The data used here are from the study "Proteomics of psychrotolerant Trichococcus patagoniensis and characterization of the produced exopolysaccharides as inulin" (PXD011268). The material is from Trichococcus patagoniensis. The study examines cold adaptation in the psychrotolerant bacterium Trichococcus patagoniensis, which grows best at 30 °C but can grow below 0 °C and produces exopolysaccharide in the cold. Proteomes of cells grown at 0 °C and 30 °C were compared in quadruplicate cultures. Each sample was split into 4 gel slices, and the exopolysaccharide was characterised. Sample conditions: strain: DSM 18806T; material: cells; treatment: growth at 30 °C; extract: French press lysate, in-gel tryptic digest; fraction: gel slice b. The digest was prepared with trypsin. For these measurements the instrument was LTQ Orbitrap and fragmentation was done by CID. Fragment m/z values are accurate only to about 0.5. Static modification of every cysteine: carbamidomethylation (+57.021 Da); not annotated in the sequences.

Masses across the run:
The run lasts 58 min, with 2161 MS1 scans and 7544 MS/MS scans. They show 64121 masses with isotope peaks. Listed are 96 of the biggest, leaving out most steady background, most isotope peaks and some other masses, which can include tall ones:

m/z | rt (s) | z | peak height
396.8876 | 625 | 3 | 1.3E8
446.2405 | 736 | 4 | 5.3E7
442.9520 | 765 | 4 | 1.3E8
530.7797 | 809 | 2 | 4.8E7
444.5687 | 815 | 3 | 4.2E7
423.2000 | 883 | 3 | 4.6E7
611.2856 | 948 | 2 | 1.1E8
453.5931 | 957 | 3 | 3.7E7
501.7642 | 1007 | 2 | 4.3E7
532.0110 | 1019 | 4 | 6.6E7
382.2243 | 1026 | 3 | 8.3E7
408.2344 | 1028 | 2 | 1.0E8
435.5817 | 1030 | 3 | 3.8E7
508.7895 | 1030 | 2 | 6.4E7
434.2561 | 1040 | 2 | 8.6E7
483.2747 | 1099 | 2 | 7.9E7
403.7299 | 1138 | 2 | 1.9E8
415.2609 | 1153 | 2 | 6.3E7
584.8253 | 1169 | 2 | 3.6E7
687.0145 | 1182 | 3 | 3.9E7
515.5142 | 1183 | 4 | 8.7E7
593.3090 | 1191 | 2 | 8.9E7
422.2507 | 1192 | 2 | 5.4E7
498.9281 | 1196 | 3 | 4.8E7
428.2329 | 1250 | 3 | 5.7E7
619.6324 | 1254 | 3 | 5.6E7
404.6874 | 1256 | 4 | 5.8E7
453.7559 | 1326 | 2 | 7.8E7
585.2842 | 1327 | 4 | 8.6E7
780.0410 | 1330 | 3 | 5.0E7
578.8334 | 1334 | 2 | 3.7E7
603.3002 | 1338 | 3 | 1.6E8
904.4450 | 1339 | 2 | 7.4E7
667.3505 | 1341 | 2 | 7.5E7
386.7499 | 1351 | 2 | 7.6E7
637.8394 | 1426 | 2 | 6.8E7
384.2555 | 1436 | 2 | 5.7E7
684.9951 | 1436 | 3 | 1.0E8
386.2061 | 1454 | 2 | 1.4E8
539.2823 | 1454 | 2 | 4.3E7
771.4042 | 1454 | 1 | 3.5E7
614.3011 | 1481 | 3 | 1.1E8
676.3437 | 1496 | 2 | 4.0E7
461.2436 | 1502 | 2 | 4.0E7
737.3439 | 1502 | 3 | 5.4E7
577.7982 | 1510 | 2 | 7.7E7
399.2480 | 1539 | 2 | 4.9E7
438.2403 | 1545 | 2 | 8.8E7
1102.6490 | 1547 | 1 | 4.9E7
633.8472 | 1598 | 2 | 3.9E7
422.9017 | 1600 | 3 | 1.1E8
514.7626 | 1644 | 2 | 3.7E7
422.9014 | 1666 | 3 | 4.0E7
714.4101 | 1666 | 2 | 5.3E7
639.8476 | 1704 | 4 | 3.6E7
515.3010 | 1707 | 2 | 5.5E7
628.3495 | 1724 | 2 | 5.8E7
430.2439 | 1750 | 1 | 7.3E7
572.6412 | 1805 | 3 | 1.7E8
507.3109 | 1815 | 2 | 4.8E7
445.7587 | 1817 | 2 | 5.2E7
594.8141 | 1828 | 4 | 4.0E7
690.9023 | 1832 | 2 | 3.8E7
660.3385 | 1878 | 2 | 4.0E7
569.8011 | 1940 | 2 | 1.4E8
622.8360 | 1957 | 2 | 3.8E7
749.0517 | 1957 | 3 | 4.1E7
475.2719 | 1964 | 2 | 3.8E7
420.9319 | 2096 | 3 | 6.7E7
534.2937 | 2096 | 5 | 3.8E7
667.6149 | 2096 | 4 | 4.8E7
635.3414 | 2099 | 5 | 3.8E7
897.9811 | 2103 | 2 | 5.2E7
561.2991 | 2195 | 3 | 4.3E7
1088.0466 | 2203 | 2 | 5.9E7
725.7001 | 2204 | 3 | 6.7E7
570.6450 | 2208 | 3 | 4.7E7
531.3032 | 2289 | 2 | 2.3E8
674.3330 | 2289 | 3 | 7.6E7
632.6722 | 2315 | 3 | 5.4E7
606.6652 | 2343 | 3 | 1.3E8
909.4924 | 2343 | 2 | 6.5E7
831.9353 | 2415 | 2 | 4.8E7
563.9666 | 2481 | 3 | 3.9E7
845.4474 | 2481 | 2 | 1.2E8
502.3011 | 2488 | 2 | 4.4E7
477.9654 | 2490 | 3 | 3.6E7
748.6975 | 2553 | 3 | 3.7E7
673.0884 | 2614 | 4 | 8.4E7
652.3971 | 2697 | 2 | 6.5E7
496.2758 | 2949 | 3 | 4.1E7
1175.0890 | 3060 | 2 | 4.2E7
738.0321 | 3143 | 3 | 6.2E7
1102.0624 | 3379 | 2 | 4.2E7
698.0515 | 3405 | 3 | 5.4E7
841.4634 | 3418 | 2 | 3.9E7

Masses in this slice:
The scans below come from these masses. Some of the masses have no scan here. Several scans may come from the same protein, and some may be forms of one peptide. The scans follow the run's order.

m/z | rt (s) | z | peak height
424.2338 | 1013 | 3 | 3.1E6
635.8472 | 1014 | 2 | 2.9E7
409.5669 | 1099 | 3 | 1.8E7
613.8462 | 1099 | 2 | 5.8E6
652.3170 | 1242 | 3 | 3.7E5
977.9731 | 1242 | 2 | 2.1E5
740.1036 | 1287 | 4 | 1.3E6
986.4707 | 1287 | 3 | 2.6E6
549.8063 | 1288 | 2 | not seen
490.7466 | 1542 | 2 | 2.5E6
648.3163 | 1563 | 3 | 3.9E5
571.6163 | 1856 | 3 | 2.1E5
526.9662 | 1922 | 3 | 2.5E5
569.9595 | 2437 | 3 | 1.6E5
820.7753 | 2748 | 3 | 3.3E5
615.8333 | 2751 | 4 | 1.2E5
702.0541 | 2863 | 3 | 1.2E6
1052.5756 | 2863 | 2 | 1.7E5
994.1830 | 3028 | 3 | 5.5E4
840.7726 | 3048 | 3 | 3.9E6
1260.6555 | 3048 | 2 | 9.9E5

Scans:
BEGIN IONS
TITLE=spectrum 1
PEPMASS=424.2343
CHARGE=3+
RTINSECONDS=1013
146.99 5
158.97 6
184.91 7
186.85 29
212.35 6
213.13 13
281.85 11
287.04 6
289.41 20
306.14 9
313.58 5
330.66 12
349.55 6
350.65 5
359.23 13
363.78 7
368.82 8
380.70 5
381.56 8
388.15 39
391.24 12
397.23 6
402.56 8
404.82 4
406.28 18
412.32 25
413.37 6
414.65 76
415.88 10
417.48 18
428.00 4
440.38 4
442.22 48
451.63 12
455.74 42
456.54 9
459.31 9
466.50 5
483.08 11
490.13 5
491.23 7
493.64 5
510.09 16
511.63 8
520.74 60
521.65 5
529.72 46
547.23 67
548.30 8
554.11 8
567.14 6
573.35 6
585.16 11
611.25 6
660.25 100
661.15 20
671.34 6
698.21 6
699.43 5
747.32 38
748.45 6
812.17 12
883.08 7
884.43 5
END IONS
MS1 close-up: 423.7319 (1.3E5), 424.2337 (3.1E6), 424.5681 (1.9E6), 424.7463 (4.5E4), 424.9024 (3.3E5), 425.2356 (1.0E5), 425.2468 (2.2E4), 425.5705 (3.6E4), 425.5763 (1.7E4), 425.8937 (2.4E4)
Best match: VIGVGGAGSNAVNR
Posterior probability: 99%
Not ruled out: n/a
From: Cell division protein FtsZ (ftsZ, A0A2T5IR51)
Fragment matches:
213.13,b2
306.14,b8++
330.66,y6++
359.23,y7++
388.15,y3
442.22,b11++
451.63,y10++
459.31,y4
529.72,y12++
554.11,b7
573.35,y5
611.25,b8
660.25,y6
661.15,y6 isotope
698.21,b9
812.17,b10

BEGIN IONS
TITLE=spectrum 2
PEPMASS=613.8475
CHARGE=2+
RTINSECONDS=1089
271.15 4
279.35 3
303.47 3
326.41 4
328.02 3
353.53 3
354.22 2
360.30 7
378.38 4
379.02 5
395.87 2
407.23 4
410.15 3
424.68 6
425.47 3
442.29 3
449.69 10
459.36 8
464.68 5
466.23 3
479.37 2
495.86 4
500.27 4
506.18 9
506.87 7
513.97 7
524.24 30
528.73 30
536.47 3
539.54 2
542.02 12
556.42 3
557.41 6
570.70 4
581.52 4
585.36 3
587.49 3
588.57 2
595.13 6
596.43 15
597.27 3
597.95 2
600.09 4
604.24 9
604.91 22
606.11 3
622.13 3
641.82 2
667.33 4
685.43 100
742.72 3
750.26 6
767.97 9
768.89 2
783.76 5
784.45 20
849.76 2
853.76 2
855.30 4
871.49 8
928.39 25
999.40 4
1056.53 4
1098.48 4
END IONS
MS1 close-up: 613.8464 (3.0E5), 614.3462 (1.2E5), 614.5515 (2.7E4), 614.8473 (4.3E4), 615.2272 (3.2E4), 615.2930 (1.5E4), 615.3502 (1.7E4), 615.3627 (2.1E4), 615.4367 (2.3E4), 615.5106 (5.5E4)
Best match: GLGAGSVPEVGRK
Posterior probability: 99%
Not ruled out: n/a
From: Cell division protein FtsZ (ftsZ, A0A2T5IR51)
Fragment matches:
271.15,a4
360.30,y3
442.29,y4-NH3
459.36,y4
524.24,b7-H2O
528.73,y11++
542.02,b7
604.91,p-H2O++
667.33,y6-H2O
685.43,y6
784.45,y7
871.49,y8
928.39,y9
999.40,y10
1056.53,y11

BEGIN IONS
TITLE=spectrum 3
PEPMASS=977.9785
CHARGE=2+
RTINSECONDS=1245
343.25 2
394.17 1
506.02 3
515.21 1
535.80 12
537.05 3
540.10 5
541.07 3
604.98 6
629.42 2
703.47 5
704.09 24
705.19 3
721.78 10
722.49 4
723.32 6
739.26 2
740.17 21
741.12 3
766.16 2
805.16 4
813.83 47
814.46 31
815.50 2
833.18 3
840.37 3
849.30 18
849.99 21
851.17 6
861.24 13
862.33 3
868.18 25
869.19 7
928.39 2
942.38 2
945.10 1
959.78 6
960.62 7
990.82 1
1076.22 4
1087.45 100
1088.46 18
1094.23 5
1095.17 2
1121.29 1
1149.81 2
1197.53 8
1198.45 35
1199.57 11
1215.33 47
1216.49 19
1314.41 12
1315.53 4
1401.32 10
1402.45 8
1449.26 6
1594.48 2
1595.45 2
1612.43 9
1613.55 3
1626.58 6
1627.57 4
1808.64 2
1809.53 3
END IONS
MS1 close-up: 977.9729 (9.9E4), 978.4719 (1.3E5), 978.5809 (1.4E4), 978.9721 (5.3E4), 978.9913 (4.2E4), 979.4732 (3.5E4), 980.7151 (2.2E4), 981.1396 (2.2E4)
Best match: EQAPQSVQPEPEEYPVK
Posterior probability: 99%
Not ruled out: n/a
From: Cell division protein FtsZ (ftsZ, A0A2T5IR51)
Fragment matches:
506.02,y4
740.17,b7
741.12,b7 isotope
813.83,y14++
849.30,y15++
861.24,y7
862.33,y7 isotope
868.18,b8
869.19,b8 isotope
1076.22,b10-H2O
1087.45,y9
1088.46,y9 isotope
1094.23,b10
1095.17,b10 isotope
1215.33,y10
1216.49,y10 isotope
1314.41,y11
1315.53,y11 isotope
1401.32,y12
1402.45,y12 isotope
1594.48,b14-H2O
1595.45,b14-NH3
1612.43,b14
1613.55,b14 isotope
1626.58,y14
1627.57,y14 isotope

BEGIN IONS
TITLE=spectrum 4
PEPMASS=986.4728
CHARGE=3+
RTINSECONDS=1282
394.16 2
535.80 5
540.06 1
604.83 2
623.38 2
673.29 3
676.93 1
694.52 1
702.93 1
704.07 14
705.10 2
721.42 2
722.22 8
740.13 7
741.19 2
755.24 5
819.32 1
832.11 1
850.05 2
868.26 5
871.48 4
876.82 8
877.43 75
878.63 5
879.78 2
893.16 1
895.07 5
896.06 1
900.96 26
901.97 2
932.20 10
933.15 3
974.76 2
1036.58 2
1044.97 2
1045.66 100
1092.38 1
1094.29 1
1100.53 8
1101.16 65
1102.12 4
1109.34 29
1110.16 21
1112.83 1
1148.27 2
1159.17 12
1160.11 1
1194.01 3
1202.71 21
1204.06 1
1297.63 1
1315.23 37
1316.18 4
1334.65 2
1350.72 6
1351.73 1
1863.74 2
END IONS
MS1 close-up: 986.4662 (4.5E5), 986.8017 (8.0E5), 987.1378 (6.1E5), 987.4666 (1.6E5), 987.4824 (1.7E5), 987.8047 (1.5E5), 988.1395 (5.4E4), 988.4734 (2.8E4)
Against scan 3, this peptide measures about 1002.45 Da heavier. Shared peaks include that scan's b8. Shifted by that mass, divided by the ion's charge: scan 3's y14++ to 1315.23 (y22++ here), y15++ to 1350.72 (y23++ here).
Best match: EQAPQSVQPEPEEYPVKQTENNYPR
Posterior probability: 99%
Not ruled out: n/a
From: Cell division protein FtsZ (ftsZ, A0A2T5IR51)
Fragment matches:
673.29,y11++
722.22,b7-H2O
755.24,y12++
868.26,b8
877.43,y22+++
900.96,y23+++
932.20,y15++
1036.58,y17-H2O++
1045.66,y17++
1100.53,y18-H2O++
1109.34,y18++
1148.27,b20++
1159.17,y19++
1202.71,y20++
1315.23,y22++
1350.72,y23++

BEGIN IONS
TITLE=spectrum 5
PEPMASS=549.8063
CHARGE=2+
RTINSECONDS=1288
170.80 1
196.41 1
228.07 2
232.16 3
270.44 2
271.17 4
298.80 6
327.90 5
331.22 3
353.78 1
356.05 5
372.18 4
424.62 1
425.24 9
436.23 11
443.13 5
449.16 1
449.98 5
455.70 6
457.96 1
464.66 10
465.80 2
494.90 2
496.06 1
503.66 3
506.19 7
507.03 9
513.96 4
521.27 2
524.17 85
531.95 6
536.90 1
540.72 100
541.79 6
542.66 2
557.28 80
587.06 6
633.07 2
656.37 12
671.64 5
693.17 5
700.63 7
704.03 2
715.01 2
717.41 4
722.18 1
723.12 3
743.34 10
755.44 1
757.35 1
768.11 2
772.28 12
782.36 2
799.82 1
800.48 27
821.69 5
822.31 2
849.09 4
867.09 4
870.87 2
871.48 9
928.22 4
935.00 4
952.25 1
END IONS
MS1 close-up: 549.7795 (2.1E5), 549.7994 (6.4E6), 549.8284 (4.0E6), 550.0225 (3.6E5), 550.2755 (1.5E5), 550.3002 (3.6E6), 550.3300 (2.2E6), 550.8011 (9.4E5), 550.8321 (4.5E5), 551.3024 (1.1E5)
Compared with scan 2, the neutral mass is about 128.08 Da lighter. Shifted by that mass: that scan's y3 to 232.16 (y2 here), y4 to 331.22 (y3 here), y6 to 557.28 (y5 here), y7 to 656.37 (y6 here), y8 to 743.34 (y7 here).
Best match: GLGAGSVPEVGR
Posterior probability: 90%
Not ruled out: n/a
From: Cell division protein FtsZ (ftsZ, A0A2T5IR51)
Fragment matches:
232.16,y2
271.17,a4
331.22,y3
356.05,b5
372.18,y7++
425.24,b6-H2O
436.23,y9++
464.66,y10++
524.17,b7-H2O
540.72,p-H2O++
557.28,y5
656.37,y6
743.34,y7
800.48,y8
871.48,y9

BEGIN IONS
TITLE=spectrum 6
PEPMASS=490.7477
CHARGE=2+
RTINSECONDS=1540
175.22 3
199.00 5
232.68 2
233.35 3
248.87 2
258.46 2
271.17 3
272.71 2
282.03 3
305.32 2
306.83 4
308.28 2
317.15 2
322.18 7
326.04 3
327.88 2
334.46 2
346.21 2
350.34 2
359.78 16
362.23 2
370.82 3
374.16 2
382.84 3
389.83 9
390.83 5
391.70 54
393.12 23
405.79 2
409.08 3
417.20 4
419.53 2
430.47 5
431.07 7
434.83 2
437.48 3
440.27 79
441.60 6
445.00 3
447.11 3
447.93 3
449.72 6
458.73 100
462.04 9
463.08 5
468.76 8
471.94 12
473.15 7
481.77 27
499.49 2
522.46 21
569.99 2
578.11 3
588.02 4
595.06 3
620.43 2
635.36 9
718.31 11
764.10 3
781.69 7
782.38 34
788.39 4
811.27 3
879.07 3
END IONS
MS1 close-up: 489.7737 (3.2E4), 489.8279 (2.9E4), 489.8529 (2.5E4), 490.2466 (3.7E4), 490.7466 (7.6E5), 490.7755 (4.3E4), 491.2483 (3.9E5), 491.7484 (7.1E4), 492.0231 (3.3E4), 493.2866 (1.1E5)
Best match: TPM(ox)LEAFR
Posterior probability: 99%
Not ruled out: n/a
From: Cell division protein FtsZ (ftsZ, A0A2T5IR51)
Fragment matches:
175.22,y1
199.00,b2
322.18,y2
346.21,b3
391.70,y6++
393.12,y3
440.27,y7++
481.77,p-H2O++
522.46,y4
635.36,y5
782.38,y6
788.39,b7-H2O

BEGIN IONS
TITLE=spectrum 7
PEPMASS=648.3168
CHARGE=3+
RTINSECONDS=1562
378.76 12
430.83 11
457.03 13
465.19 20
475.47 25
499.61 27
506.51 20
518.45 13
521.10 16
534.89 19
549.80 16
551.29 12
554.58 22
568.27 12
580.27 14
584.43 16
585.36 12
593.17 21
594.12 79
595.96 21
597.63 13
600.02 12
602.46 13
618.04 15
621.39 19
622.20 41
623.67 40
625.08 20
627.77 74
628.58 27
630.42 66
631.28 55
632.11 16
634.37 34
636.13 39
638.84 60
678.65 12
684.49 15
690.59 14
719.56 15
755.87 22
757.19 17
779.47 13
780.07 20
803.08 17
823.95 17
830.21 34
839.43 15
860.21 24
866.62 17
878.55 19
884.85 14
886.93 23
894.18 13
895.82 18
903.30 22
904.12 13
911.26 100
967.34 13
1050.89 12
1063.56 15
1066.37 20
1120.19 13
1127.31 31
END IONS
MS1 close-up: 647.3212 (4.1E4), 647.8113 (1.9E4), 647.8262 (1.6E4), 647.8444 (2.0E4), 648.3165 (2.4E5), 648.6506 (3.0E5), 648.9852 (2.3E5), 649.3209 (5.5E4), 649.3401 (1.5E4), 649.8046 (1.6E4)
Best match: none found

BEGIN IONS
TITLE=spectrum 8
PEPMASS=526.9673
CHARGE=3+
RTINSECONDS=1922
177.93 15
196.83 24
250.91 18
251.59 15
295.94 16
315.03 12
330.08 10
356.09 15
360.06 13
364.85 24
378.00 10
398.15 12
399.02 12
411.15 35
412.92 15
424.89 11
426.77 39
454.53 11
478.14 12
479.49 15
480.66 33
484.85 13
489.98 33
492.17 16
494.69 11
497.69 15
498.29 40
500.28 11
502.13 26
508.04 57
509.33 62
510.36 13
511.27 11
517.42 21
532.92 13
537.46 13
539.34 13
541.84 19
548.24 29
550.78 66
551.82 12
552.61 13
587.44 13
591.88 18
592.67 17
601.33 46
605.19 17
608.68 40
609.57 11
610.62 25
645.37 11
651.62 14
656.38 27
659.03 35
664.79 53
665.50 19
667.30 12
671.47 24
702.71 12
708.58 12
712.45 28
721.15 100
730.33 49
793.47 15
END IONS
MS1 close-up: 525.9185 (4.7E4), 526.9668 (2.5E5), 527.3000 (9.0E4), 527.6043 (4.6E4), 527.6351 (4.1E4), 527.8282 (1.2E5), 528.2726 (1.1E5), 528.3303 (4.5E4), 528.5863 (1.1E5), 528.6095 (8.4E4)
Best match: HIIDLEKEVAANVK
Posterior probability: 99%
Not ruled out: n/a
From: Carbamoyl-phosphate synthase large subunit (C8U37_11389, A0A2T5IIM5)
Fragment matches:
250.91,b2
360.06,y3
489.98,b8++
502.13,y5
539.34,b9++
550.78,y10++
601.33,y6
608.68,y11++
664.79,y12++
667.30,b12++
721.15,b6 or y13++
730.33,y7

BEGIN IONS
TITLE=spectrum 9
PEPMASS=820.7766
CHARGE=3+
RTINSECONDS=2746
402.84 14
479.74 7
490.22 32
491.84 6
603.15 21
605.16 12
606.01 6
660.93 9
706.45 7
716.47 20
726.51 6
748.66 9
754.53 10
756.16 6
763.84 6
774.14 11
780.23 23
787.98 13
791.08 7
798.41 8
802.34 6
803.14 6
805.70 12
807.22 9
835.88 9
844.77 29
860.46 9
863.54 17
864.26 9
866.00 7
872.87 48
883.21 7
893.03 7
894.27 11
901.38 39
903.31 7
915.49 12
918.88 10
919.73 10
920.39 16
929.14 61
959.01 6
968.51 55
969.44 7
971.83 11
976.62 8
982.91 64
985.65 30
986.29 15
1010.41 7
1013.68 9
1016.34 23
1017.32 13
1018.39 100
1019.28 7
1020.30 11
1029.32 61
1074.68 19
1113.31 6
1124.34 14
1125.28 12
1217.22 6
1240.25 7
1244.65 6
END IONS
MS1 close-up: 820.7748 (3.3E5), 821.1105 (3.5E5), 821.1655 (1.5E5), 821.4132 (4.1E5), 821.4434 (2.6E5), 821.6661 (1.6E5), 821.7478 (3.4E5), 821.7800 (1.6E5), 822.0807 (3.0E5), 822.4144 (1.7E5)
Best match: YAAEGIADLKANVDTLVIISNNR
Posterior probability: 99%
Not ruled out: n/a
From: Cell division protein FtsZ (ftsZ, A0A2T5IR51)
Fragment matches:
402.84,y3
490.22,y4
603.15,y5
605.16,b6
606.01,b6 isotope
716.47,b14++ or y6
791.08,b8
798.41,y7-NH3
835.88,y15++
872.87,b17++
893.03,y16++
986.29,b19++
1013.68,y19++
1029.32,y9 or b20++

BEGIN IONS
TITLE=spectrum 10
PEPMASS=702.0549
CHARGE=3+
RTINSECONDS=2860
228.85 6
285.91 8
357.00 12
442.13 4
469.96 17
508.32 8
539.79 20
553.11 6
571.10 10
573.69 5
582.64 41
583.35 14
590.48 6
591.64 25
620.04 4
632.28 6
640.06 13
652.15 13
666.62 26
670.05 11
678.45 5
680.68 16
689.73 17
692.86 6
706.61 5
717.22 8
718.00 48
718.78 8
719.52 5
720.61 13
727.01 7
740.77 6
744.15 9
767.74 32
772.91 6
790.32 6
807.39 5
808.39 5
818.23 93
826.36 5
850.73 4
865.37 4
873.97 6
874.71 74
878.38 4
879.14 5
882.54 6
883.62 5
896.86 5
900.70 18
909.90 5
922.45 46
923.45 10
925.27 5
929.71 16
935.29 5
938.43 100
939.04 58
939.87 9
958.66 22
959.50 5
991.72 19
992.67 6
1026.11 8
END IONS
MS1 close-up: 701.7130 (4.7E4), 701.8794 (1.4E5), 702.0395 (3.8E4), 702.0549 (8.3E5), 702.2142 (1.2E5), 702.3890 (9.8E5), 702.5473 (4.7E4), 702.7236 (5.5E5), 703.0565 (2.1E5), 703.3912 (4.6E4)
Best match: DLGALTVGVVTRPFTFEGPK
Posterior probability: 99%
Not ruled out: n/a
From: Cell division protein FtsZ (ftsZ, A0A2T5IR51)
Fragment matches:
228.85,b2
285.91,b3
357.00,b4
469.96,b5
539.79,y9++ or y15-H2O+++
553.11,b6-H2O
571.10,b6
582.64,b12-H2O++
583.35,y16+++ or b12-NH3++
591.64,b12++
640.06,b13++ or y11++
652.15,b7-H2O
670.05,b7
689.73,y12++
718.00,y13++
767.74,y14++
818.23,y15++
826.36,b9
874.71,y16++
909.90,y17++
922.45,y8
923.45,y8 isotope
925.27,b10
938.43,y18++

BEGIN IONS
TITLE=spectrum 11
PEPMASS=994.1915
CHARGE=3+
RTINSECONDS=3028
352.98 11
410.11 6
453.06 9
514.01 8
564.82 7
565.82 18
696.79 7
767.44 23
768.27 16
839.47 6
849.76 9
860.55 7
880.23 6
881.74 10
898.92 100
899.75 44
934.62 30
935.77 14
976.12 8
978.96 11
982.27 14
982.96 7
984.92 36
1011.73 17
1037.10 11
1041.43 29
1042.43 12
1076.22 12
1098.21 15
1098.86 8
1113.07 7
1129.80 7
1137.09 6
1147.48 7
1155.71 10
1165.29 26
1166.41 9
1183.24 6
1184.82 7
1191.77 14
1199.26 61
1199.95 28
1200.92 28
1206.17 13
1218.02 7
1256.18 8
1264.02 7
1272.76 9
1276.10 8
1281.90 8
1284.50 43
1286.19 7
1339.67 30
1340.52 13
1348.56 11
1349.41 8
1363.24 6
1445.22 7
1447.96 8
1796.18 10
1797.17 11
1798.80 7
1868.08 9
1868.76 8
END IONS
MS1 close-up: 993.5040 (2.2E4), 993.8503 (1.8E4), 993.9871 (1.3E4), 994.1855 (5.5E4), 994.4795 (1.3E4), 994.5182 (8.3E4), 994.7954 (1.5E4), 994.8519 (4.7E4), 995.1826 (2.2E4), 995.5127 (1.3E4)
Best match: QGVQGISDLITAPGYVNLDFADVKTVMK as its M+1 isotope
Posterior probability: 80%
Not ruled out: Q(deam)GVQGISDLITAPGYVNLDFADVKTVMK, 5%; something else, 15%
From: Cell division protein FtsZ (ftsZ, A0A2T5IR51)
Fragment matches for the first candidate:
767.44,b8-H2O
881.74,b9-NH3
898.92,y16++ or b9
934.62,y17++
976.12,y18-H2O++
984.92,y18++
1011.73,b10
1098.21,y20++
1155.71,y21++
1199.26,y22++
1264.02,b13-NH3
1284.50,y24++
1339.67,y25-H2O++
1348.56,y25++
1868.08,y17

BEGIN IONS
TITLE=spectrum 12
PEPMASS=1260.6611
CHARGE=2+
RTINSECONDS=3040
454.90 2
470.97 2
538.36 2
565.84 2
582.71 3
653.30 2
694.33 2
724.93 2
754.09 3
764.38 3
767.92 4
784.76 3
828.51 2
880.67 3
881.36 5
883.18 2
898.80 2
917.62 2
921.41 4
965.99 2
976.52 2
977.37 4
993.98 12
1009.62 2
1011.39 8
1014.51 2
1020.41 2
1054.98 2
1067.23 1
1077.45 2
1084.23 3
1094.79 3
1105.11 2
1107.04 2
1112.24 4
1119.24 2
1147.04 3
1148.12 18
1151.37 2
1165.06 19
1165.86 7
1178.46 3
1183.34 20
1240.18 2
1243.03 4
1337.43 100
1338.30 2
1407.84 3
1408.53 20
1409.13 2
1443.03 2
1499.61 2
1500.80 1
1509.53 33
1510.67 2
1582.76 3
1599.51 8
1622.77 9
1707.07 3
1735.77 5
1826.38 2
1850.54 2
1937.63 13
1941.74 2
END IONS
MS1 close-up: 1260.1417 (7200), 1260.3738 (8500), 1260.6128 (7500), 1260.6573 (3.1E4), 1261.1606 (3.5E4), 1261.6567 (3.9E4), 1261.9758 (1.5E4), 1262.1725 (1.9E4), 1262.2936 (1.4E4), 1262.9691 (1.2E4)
Best match: QGVQGISDLITAPGYVNLDFADVK
Posterior probability: 99%
Not ruled out: n/a
From: Cell division protein FtsZ (ftsZ, A0A2T5IR51)
Fragment matches:
881.36,b9-NH3
921.41,y8
1011.39,b10
1020.41,y9
1084.23,a11
1112.24,b11
1183.34,y10 or b12
1240.18,y11
1337.43,y12
1338.30,y12 isotope
1408.53,y13
1509.53,y14
1510.67,y14 isotope
1582.76,b16-NH3
1599.51,b16
1622.77,y15
1735.77,y16
1850.54,y17
1937.63,y18
1941.74,b19

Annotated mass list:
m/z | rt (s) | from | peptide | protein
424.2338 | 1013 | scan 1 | VIGVGGAGSNAVNR | ftsZ
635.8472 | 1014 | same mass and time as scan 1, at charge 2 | VIGVGGAGSNAVNR | ftsZ
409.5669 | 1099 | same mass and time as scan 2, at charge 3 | GLGAGSVPEVGRK | ftsZ
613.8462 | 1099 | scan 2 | GLGAGSVPEVGRK | ftsZ
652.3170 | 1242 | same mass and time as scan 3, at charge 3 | EQAPQSVQPEPEEYPVK | ftsZ
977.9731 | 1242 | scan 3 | EQAPQSVQPEPEEYPVK | ftsZ
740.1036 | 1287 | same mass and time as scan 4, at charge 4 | EQAPQSVQPEPEEYPVKQTENNYPR | ftsZ
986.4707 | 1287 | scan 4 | EQAPQSVQPEPEEYPVKQTENNYPR | ftsZ
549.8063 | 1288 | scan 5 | GLGAGSVPEVGR | ftsZ
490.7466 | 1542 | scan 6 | TPM(ox)LEAFR | ftsZ
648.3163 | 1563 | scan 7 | unknown | -
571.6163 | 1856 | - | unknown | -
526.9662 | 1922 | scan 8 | HIIDLEKEVAANVK | Carbamoyl-phosphate synthase large subunit (A0A2T5IIM5)
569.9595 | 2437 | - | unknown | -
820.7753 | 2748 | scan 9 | YAAEGIADLKANVDTLVIISNNR | ftsZ
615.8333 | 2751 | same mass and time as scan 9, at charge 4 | YAAEGIADLKANVDTLVIISNNR | ftsZ
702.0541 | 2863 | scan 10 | DLGALTVGVVTRPFTFEGPK | ftsZ
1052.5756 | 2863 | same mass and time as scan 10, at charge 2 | DLGALTVGVVTRPFTFEGPK | ftsZ
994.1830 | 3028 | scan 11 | QGVQGISDLITAPGYVNLDFADVKTVMK as its M+1 isotope (uncertain) | ftsZ
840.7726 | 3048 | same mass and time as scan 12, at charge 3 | QGVQGISDLITAPGYVNLDFADVK | ftsZ
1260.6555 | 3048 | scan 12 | QGVQGISDLITAPGYVNLDFADVK | ftsZ

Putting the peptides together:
- Scans 1, 2, 3, 4, 5, 6, 9, 10, 11 and 12: 10 peptides of Cell division protein FtsZ (ftsZ, A0A2T5IR51). These scans cover residues 17-30, 69-81, 124-143, 147-169, 178-185, 193-220 and 379-403 of its 429 residues.